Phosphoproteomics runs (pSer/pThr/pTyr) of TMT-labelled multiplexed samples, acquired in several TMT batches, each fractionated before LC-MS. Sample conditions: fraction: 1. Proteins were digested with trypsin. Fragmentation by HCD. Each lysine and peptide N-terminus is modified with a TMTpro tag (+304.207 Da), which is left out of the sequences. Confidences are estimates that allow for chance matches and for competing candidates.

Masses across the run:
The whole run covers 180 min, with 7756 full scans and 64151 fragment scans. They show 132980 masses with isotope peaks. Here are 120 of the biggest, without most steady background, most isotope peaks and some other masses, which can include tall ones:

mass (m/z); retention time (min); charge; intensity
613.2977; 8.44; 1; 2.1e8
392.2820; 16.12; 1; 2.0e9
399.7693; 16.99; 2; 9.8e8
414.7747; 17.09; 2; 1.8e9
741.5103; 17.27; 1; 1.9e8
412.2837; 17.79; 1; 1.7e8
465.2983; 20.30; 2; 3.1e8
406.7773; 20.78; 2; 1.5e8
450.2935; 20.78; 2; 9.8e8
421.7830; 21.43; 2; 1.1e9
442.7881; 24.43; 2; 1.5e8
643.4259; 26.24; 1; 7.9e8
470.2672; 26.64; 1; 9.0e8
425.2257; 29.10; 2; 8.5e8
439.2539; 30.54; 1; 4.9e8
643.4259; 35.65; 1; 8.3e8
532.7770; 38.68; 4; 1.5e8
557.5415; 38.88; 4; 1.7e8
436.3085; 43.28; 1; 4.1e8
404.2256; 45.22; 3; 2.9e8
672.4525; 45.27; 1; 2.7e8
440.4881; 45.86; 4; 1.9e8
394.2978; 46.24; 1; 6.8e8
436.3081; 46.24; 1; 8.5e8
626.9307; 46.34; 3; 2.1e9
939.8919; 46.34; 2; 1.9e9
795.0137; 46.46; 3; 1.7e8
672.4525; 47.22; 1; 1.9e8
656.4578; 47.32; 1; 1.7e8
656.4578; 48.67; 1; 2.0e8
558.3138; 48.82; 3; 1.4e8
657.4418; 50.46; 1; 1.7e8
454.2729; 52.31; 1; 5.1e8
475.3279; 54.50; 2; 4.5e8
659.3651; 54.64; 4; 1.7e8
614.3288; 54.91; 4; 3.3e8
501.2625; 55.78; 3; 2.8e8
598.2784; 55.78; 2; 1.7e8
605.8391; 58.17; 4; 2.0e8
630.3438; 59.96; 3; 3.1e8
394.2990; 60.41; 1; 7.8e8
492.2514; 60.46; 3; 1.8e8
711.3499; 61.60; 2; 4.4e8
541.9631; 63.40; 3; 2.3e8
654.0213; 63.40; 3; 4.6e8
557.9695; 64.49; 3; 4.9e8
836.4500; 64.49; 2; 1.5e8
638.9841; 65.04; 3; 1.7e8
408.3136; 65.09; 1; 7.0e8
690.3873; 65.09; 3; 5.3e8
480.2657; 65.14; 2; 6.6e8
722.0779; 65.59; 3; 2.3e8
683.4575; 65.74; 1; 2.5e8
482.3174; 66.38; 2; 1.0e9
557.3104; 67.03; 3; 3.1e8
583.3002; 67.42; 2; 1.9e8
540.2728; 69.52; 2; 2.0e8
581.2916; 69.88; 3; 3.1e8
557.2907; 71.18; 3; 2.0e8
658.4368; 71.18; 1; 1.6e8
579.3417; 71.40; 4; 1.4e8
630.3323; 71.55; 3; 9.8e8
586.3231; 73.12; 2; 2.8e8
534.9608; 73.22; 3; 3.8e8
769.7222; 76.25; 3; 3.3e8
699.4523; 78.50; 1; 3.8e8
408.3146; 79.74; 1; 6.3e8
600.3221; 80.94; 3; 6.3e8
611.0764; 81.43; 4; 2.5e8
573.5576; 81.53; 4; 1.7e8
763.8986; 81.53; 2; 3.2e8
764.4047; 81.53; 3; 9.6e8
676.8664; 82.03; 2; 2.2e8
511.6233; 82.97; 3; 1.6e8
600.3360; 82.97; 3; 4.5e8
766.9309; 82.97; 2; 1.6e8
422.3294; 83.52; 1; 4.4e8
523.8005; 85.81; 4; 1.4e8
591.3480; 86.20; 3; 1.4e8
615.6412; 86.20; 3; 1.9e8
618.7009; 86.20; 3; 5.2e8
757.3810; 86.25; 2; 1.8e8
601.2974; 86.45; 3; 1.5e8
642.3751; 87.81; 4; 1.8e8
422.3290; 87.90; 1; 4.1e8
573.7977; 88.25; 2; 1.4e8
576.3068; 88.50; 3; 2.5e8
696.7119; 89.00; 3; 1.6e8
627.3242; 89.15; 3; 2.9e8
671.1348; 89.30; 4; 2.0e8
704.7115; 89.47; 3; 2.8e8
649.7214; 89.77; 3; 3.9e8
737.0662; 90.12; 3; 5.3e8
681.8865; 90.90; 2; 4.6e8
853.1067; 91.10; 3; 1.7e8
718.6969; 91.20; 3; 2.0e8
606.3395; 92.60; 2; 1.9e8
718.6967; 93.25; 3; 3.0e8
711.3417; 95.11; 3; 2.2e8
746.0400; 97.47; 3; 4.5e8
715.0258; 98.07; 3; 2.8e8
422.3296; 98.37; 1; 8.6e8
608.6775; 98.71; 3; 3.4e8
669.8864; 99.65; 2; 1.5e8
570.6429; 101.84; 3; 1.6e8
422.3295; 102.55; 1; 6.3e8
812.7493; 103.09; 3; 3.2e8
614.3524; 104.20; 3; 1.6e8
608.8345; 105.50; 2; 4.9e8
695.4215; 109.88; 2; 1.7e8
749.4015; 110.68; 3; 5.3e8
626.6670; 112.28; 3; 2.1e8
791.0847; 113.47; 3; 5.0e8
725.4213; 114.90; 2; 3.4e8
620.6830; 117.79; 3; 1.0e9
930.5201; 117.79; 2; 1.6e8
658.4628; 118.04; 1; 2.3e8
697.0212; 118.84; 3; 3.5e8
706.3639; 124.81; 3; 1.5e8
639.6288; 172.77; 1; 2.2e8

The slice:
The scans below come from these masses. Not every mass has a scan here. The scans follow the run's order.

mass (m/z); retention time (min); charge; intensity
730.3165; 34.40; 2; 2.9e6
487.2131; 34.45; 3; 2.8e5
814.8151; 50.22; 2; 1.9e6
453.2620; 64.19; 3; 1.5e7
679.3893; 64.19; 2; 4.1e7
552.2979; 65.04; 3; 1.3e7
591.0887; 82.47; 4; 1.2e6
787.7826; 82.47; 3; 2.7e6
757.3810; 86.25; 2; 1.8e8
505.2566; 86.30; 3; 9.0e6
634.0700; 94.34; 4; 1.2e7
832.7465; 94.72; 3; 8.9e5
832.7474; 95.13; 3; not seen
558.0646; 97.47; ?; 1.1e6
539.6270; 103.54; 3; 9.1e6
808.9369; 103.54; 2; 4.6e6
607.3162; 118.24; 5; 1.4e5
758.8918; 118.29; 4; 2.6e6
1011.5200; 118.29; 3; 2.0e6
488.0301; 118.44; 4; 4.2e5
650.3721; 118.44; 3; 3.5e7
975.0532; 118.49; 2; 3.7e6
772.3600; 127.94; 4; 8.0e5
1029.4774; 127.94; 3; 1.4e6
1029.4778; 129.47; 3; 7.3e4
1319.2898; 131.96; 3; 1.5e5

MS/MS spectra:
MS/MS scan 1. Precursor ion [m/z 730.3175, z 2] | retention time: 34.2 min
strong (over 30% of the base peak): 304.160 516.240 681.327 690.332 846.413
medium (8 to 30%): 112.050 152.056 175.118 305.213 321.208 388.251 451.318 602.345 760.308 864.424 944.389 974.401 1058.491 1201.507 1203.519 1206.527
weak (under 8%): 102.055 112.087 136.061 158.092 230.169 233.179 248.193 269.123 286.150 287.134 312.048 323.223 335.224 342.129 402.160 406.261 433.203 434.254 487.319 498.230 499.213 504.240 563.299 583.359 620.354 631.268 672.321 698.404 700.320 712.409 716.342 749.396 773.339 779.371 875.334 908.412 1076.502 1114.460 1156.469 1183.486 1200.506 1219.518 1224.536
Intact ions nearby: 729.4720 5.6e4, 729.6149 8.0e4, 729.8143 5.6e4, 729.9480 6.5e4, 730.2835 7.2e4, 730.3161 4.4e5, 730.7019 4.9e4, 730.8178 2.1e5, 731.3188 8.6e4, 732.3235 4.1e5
Fragment matches:
175.118 → y1
304.160 → y2
516.240 → y4
631.268 → y5
760.308 → y6
875.334 → y7
974.401 → y8
700.320 → b3
944.389 → b5
1156.469 → b7
158.092 → y1-NH3
286.150 → y2-H2O
287.134 → y2-NH3
402.160 → y3-NH3
498.230 → y4-H2O
499.213 → y4-NH3
487.319 → b2-H3PO4
602.345 → b3-H3PO4
846.413 → b5-H3PO4
1058.491 → b7-H3PO4
672.321 → a3
681.327 → prec-H3PO4++
342.129 → internal EDP
102.055 → imm. E
112.087 → imm. R-NH3
305.213 → whole tag
Top hit: T[+79.9663]VDEDPDER
Certainty: 99%
Close rivals: nothing close

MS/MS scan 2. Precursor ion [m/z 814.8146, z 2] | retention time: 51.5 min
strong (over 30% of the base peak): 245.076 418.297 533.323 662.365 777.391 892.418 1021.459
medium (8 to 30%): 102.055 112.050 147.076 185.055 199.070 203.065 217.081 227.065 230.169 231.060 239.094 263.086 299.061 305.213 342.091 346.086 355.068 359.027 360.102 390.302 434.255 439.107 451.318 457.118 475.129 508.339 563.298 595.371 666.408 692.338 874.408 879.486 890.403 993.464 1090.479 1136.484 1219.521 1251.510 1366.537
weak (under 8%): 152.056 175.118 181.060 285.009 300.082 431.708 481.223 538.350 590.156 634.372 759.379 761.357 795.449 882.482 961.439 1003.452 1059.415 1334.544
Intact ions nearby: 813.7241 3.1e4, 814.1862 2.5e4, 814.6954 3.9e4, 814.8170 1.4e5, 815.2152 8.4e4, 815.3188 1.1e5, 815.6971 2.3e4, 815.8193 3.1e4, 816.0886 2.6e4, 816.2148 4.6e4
Fragment matches:
263.086 → y2
418.297 → b1
533.323 → b2
662.365 → b3
777.391 → b4
892.418 → b5
1021.459 → b6
1136.484 → b7
1251.510 → b8
1366.537 → b9
245.076 → y2-H2O
360.102 → y3-H2O
475.129 → y4-H2O
590.156 → y5-H2O
759.379 → b4-H2O
874.408 → b5-H2O
1003.452 → b6-H2O
390.302 → a1
634.372 → a3
993.464 → a6
203.065 → internal DD-CO
231.060 → internal DD
346.086 → internal DDD
102.055 → imm. E
305.213 → whole tag
Top hit: LDEDDEDDDED
Certainty: 99%
Close rivals: nothing close

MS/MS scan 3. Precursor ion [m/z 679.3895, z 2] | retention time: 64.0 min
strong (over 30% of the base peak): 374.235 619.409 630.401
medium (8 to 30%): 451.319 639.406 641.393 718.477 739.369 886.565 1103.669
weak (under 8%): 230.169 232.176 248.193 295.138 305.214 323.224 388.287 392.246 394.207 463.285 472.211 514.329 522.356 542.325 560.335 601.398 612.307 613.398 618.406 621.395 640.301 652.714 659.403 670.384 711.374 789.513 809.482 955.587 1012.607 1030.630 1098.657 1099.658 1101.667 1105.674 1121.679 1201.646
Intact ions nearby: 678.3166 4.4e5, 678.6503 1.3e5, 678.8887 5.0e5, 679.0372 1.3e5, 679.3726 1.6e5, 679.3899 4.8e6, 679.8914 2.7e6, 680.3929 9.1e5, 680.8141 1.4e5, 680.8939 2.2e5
Fragment matches:
451.319 → y1
522.356 → y2
619.409 → y3
718.477 → y4
789.513 → y5
886.565 → y6
472.211 → b1
640.301 → b3
739.369 → b4
601.398 → y3-H2O
542.325 → b3-H3PO4
641.393 → b4-H3PO4
809.482 → b6-H3PO4
612.307 → a3
711.374 → a4
630.401 → prec-H3PO4++
670.384 → prec-H2O++
305.214 → whole tag
Top hit: S[+79.9663]PAVPAK
Certainty: 99%
Close rivals: nothing close

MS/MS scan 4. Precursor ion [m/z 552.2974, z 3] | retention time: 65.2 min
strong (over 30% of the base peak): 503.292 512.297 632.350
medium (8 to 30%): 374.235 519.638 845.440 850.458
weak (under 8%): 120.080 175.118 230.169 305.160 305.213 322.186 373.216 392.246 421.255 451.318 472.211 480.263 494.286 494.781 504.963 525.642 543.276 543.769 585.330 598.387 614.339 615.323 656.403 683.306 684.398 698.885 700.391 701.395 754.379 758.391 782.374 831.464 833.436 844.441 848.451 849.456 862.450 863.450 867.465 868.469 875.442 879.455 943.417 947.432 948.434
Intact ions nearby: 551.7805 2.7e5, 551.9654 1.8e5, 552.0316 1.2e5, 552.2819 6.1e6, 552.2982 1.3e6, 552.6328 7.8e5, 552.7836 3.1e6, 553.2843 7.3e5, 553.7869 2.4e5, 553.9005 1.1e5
Fragment matches: no ion series assigned
Top hit: not identified

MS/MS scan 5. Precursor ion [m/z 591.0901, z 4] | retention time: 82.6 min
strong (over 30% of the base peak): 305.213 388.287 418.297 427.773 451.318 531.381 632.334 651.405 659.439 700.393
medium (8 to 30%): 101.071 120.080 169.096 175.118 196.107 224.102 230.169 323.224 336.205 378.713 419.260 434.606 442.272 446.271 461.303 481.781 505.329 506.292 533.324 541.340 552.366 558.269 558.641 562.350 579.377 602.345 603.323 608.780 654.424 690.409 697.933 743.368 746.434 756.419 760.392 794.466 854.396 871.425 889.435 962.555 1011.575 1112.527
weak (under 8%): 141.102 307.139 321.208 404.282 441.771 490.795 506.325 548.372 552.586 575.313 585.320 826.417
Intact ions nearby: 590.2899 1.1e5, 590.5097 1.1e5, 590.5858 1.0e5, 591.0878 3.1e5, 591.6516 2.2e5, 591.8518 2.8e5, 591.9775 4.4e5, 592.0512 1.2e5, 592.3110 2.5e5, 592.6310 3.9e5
Fragment matches:
451.318 → y1
579.377 → y2
794.466 → y4
962.555 → y6
481.781 → y6++
697.933 → y7++
418.297 → b1
533.324 → b2
854.396 → b5
700.393 → b7++
562.350 → y2-NH3
690.409 → y3-NH3
602.345 → b3-H3PO4
756.419 → b5-H3PO4
651.405 → b7-H3PO4++
505.329 → a2
101.071 → imm. Q
305.213 → whole tag
Top hit: IDS[+79.9663]PGLKPASQQK
Certainty: 98%
Close rivals: nothing close

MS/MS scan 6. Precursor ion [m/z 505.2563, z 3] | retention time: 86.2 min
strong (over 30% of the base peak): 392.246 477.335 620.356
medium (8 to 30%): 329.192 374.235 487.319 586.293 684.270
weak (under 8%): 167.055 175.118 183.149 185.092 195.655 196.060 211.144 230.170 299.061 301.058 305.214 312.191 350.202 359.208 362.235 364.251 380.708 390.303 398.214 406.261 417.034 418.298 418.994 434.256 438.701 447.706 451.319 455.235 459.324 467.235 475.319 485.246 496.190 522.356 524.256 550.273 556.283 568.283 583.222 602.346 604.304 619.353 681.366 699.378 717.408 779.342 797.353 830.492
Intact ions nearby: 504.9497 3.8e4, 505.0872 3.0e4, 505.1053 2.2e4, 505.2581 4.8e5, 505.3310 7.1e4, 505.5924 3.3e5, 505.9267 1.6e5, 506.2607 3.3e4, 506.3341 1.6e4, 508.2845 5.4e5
Fragment matches:
175.118 → y1
329.192 → y3
496.190 → y4
583.222 → y5
684.270 → y6
797.353 → y7
447.706 → y8++
418.298 → b1
620.356 → b3
717.408 → b4
830.492 → b5
398.214 → y4-H3PO4
485.246 → y5-H3PO4
586.293 → y6-H3PO4
699.378 → y7-H3PO4
779.342 → y7-H2O
438.701 → y8-H2O++
487.319 → b2-H2O
602.346 → b3-H2O
390.303 → a1
477.335 → a2
183.149 → internal PL-CO
211.144 → internal PL
312.191 → internal PLT
305.214 → whole tag
Top hit: ISDPLTSS[+79.9663]PGR
Certainty: 98%
Close rivals: nothing close

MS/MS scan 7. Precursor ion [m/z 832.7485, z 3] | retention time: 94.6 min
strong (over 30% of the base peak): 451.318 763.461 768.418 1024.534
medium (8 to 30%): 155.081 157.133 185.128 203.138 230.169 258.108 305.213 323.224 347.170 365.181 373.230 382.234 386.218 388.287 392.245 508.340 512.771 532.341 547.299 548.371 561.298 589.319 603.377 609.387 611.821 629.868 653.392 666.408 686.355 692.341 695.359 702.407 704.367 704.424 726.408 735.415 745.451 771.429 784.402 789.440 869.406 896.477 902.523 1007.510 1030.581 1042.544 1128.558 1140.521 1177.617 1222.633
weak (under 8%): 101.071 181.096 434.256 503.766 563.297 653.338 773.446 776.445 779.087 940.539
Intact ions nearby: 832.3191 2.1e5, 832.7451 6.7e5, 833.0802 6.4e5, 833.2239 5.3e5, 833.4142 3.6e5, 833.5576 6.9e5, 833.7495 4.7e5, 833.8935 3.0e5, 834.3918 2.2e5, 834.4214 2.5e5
Fragment matches:
451.318 → y1
508.340 → y2
609.387 → y3
666.408 → y4
763.461 → y5
382.234 → y5++
629.868 → y10++
532.341 → b2
603.377 → b3
704.424 → b4
745.451 → y5-H2O
373.230 → y5-H2O++
773.446 → b5-H3PO4
1140.521 → b8-H3PO4
305.213 → whole tag
Top hit: NLATS[+79.9663]ADT[+79.9663]PPSTIPGTGK
Certainty: 95%
Close rivals: nothing close

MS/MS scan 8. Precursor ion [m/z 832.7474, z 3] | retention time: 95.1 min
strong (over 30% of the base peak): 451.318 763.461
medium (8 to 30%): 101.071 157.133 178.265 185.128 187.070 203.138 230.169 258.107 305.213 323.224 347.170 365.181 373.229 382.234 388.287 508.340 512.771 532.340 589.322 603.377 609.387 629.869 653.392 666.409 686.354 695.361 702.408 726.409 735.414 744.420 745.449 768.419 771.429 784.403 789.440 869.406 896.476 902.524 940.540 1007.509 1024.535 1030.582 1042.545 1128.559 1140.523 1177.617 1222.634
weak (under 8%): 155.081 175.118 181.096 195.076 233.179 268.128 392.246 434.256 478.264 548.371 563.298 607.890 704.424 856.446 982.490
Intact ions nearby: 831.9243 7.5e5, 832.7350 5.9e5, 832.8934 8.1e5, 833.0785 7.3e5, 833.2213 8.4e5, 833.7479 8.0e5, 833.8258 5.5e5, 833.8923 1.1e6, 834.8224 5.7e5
Same precursor as scan 7. Shared peaks include scan 7's b4, y1, y2, y3, y4, y5, y5++ and y10++.
Fragment matches:
451.318 → y1
508.340 → y2
609.387 → y3
666.409 → y4
763.461 → y5
382.234 → y5++
629.869 → y10++
532.340 → b2
603.377 → b3
704.424 → b4
745.449 → y5-H2O
373.229 → y5-H2O++
1140.523 → b8-H3PO4
305.213 → whole tag
Top hit: NLATS[+79.9663]ADT[+79.9663]PPSTIPGTGK
Certainty: 90%
Close rivals: nothing close

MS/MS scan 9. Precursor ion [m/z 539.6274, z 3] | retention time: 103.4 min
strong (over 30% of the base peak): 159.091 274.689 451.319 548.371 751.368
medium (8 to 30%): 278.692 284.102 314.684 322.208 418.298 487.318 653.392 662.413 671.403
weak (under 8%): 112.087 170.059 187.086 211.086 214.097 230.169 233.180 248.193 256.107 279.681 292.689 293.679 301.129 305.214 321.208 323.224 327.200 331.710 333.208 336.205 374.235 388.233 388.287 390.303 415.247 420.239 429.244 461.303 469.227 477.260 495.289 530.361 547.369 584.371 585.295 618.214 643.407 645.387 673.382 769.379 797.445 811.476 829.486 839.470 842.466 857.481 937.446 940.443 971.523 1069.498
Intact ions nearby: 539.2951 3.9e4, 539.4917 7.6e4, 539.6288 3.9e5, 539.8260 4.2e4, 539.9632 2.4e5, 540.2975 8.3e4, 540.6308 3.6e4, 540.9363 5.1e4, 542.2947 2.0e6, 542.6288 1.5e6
Fragment matches:
451.319 → y1
548.371 → y2
274.689 → y2++
662.413 → y3
331.710 → y3++
418.298 → b1
585.295 → b2
769.379 → b4
1069.498 → b6
530.361 → y2-H2O
645.387 → y3-NH3
487.318 → b2-H3PO4
584.371 → b3-H3PO4
671.403 → b4-H3PO4
751.368 → b4-H2O
857.481 → b5-H3PO4
937.446 → b5-H2O
971.523 → b6-H3PO4
390.303 → a1
301.129 → internal WN
159.091 → imm. W
305.214 → whole tag
Top hit: LS[+79.9663]PSWNPK
Certainty: 99%
Close rivals: nothing close

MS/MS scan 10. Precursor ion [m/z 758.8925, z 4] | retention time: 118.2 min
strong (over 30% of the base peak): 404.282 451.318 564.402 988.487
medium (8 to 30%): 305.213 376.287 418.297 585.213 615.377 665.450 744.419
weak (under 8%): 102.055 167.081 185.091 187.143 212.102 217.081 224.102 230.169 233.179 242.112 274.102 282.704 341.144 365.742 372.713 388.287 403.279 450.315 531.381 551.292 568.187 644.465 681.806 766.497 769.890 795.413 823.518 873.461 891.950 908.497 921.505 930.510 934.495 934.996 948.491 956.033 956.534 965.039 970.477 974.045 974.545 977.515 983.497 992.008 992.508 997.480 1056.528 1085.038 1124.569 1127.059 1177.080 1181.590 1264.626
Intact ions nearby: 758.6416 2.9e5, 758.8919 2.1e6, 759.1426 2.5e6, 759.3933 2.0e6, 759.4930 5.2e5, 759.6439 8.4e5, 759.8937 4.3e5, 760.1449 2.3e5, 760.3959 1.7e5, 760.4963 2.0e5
Fragment matches:
451.318 → y1
564.402 → y2
282.704 → y2++
665.450 → y3
766.497 → y4
823.518 → y5
404.282 → b1
615.377 → b3
744.419 → b4
873.461 → b5
988.487 → b6
997.480 → b14++
974.045 → y15-H3PO4++
970.477 → b6-H2O
769.890 → b11-H3PO4++
891.950 → b13-H3PO4++
948.491 → b14-H3PO4++
992.008 → b15-H3PO4++
1056.528 → b16-H3PO4++
1085.038 → b17-H3PO4++
376.287 → a1
212.102 → internal PN
217.081 → internal SE
274.102 → internal SEG
341.144 → internal PNE
585.213 → internal PNEED
102.055 → imm. E
305.213 → whole tag
974.545 → y15-H3PO4++ 13C
992.508 → b15-H3PO4++ 13C
Top hit: VPNEEDPS[+79.9663]LDRPFISEGTTLK
Certainty: 95%
Close rivals: nothing close

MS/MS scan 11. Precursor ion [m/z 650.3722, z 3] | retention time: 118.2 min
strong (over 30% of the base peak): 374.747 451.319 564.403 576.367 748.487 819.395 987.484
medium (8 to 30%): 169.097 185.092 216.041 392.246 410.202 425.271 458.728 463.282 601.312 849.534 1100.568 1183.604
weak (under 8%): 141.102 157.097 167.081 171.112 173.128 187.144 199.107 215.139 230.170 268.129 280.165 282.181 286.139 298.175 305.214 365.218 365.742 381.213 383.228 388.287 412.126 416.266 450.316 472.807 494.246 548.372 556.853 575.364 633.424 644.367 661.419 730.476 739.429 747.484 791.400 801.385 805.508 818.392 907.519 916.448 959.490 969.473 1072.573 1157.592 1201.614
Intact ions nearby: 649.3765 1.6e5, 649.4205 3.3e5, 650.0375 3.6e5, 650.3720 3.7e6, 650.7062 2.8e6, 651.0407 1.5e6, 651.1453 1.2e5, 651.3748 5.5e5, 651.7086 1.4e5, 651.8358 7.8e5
Fragment matches:
451.319 → y1
564.403 → y2
748.487 → y4
374.747 → y4++
849.534 → y5
425.271 → y5++
392.246 → b1
463.282 → b2
576.367 → b3
819.395 → b4
916.448 → b5
987.484 → b6
1100.568 → b7
1201.614 → b8
633.424 → y3-H2O
730.476 → y4-H2O
365.742 → y4-H2O++
416.266 → y5-H2O++
472.807 → y6-H2O++
556.853 → y8-H2O++
801.385 → b4-H2O
969.473 → b6-H2O
1183.604 → b8-H2O
548.372 → a3
791.400 → a4
959.490 → a6
1072.573 → a7
644.367 → prec-H2O+++
141.102 → internal PA-CO
157.097 → internal PS-CO
167.081 → internal PS-H2O
169.097 → internal PA
171.112 → internal TP-CO
185.092 → internal PS
187.144 → internal LT-CO
199.107 → internal TP
215.139 → internal LT
268.129 → internal TPS-H2O
280.165 → internal PSI-H2O
282.181 → internal PAL
286.139 → internal TPS
298.175 → internal PSI
383.228 → internal PALT
412.126 → internal Y[+79.9663]PA
216.041 → imm. Y(ph)
305.214 → whole tag
Top hit: SALY[+79.9663]PALTPSIK
Certainty: 99%
Close rivals: nothing close

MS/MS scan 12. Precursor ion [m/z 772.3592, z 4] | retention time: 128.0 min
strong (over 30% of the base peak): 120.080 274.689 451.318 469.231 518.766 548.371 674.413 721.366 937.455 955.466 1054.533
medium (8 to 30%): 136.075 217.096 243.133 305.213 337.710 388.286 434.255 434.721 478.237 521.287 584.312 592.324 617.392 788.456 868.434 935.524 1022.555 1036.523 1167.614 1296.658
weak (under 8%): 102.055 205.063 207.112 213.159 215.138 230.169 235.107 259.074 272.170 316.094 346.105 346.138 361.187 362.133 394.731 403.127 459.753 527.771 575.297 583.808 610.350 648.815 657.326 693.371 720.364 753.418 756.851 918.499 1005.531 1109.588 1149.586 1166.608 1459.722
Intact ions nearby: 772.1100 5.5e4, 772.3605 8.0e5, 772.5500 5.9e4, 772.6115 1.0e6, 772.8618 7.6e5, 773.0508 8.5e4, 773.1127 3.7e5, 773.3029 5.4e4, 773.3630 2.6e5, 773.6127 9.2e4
Fragment matches:
451.318 → y1
548.371 → y2
274.689 → y2++
434.255 → b1
521.287 → b2
592.324 → b3
721.366 → b4
868.434 → b5
955.466 → b6
1054.533 → b7
1167.614 → b8
1296.658 → b9
1459.722 → b10
617.392 → y3-H3PO4
674.413 → y4-H3PO4
337.710 → y4-H3PO4++
788.456 → y5-H3PO4
394.731 → y5-H3PO4++
935.524 → y6-H3PO4
1022.555 → y7-H3PO4
1109.588 → y8-H3PO4
1166.608 → y9-H3PO4
583.808 → y9-H3PO4++
657.326 → y10-H3PO4++
937.455 → b6-H2O
1036.523 → b7-H2O
693.371 → a4
205.063 → internal M[+15.9949]G
207.112 → internal FS-CO
213.159 → internal VL
215.138 → internal LE-CO
217.096 → internal FS-H2O
235.107 → internal FS
243.133 → internal LE
102.055 → imm. E
120.080 → imm. F
136.075 → imm. Y
305.213 → whole tag
Top hit: ESAEFSVLEYSEM[+15.9949]GSSFNGS[+79.9663]PK
Certainty: 99%
Close rivals: nothing close

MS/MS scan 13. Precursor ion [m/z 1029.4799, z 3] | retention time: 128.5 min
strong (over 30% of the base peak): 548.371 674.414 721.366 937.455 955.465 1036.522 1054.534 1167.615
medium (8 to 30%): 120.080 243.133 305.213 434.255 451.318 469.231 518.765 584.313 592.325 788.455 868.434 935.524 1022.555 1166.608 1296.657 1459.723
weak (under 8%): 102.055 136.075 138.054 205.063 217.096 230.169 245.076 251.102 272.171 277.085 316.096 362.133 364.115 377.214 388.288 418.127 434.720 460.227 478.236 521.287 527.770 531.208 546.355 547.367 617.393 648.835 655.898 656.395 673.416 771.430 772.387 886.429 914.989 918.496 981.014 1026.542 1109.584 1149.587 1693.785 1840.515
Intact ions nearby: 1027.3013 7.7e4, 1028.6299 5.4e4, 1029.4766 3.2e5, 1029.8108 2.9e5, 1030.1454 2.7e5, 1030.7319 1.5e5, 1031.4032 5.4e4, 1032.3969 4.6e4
Same neutral mass as scan 12, in a different charge state. The peaks in common include that scan's b5, b6, b7, b8, b9, b10, y1 and y2.
Fragment matches:
451.318 → y1
548.371 → y2
772.387 → y4
886.429 → y5
434.255 → b1
521.287 → b2
592.325 → b3
721.366 → b4
868.434 → b5
955.465 → b6
1054.534 → b7
1167.615 → b8
1296.657 → b9
1459.723 → b10
617.393 → y3-H3PO4
674.414 → y4-H3PO4
788.455 → y5-H3PO4
935.524 → y6-H3PO4
1022.555 → y7-H3PO4
1109.584 → y8-H3PO4
1166.608 → y9-H3PO4
937.455 → b6-H2O
1036.522 → b7-H2O
1026.542 → a7
205.063 → internal M[+15.9949]G
243.133 → internal LE
251.102 → internal YS
277.085 → internal EM[+15.9949]
364.115 → internal SEM[+15.9949]
102.055 → imm. E
120.080 → imm. F
136.075 → imm. Y
305.213 → whole tag
Top hit: ESAEFSVLEYSEM[+15.9949]GSSFNGS[+79.9663]PK
Certainty: 99%
Close rivals: nothing close

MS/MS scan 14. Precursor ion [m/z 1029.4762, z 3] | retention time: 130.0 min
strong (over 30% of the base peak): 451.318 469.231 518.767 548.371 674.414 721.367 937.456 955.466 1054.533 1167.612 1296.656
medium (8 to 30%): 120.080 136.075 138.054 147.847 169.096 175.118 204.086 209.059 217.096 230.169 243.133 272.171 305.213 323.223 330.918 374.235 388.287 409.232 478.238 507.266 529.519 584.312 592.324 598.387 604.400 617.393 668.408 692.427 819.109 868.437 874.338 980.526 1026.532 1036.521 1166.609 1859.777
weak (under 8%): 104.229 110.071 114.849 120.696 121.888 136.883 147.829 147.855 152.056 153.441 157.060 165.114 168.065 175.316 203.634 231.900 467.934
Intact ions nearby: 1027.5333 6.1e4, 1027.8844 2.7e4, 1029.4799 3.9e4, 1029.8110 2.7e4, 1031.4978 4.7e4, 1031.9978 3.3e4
The same neutral mass as scan 12, at another charge, but 2 min later. Shared peaks include that scan's b4, b5, b6, b7, b8, b9, y1 and y2.
Fragment matches:
451.318 → y1
548.371 → y2
592.324 → b3
721.367 → b4
868.437 → b5
955.466 → b6
1054.533 → b7
1167.612 → b8
1296.656 → b9
617.393 → y3-H3PO4
674.414 → y4-H3PO4
1166.609 → y9-H3PO4
937.456 → b6-H2O
1036.521 → b7-H2O
243.133 → internal LE
120.080 → imm. F
136.075 → imm. Y
305.213 → whole tag
Top hit: ESAEFSVLEYSEM[+15.9949]GSSFNGS[+79.9663]PK
Certainty: 75%
Close rivals: ESAEFSVLEYSEM[+15.9949]GSS[+79.9663]FNGSPK (10%); ESAEFSVLEYSEM[+15.9949]GS[+79.9663]SFNGSPK (10%)
Localization is not certain.

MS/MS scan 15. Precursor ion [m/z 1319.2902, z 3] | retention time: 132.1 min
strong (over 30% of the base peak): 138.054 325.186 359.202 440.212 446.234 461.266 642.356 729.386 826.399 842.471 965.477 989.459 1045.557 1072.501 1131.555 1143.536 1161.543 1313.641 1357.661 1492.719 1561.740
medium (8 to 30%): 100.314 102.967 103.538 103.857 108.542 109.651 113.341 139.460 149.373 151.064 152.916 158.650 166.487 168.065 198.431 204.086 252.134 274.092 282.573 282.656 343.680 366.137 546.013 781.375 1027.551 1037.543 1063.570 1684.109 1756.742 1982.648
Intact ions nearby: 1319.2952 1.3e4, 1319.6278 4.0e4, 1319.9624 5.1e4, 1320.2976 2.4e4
Fragment matches:
359.202 → y3
446.234 → y4
642.356 → y6
729.386 → y7
842.471 → y8
1131.555 → y11
1492.719 → y14
826.399 → b5
989.459 → b6
1161.543 → b8
1357.661 → b10
1561.740 → y15-H3PO4
781.375 → y15-H3PO4++
965.477 → y19-H3PO4++
461.266 → b2-H3PO4
1072.501 → b7-H2O
1063.570 → b8-H3PO4
1143.536 → b8-H2O
325.186 → internal PVQ
440.212 → internal PVQD
Top hit: SS[+79.9663]PGLYTAPVQDSLQPTAVS[+79.9663]PTYSSDISPVSPSR
Certainty: 80%
Close rivals: S[+79.9663]SPGLYTAPVQDSLQPTAVS[+79.9663]PTYSSDISPVSPSR (10%)
Localization is not certain.

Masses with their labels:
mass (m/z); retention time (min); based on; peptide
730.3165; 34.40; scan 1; T[+79.9663]VDEDPDER
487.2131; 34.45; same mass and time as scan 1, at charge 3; T[+79.9663]VDEDPDER
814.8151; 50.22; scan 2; LDEDDEDDDED
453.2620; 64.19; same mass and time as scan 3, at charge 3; S[+79.9663]PAVPAK
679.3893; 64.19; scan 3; S[+79.9663]PAVPAK
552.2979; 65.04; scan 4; unlabelled
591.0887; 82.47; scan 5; IDS[+79.9663]PGLKPASQQK
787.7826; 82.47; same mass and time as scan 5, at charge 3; IDS[+79.9663]PGLKPASQQK
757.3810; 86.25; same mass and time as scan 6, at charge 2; ISDPLTSS[+79.9663]PGR
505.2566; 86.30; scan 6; ISDPLTSS[+79.9663]PGR
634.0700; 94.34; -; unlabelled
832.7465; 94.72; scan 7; NLATS[+79.9663]ADT[+79.9663]PPSTIPGTGK
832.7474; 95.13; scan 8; NLATS[+79.9663]ADT[+79.9663]PPSTIPGTGK
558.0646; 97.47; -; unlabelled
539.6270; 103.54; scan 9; LS[+79.9663]PSWNPK
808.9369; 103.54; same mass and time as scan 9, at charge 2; LS[+79.9663]PSWNPK
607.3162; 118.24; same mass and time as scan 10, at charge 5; VPNEEDPS[+79.9663]LDRPFISEGTTLK
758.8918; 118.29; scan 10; VPNEEDPS[+79.9663]LDRPFISEGTTLK
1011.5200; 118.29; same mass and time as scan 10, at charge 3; VPNEEDPS[+79.9663]LDRPFISEGTTLK
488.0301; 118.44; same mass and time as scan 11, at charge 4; SALY[+79.9663]PALTPSIK
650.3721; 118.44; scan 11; SALY[+79.9663]PALTPSIK
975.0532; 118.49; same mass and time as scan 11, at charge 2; SALY[+79.9663]PALTPSIK
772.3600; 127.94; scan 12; ESAEFSVLEYSEM[+15.9949]GSSFNGS[+79.9663]PK
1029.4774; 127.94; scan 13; ESAEFSVLEYSEM[+15.9949]GSSFNGS[+79.9663]PK
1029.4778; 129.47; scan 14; ESAEFSVLEYSEM[+15.9949]GSSFNGS[+79.9663]PK (site uncertain)
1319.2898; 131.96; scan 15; SS[+79.9663]PGLYTAPVQDSLQPTAVS[+79.9663]PTYSSDISPVSPSR (site uncertain)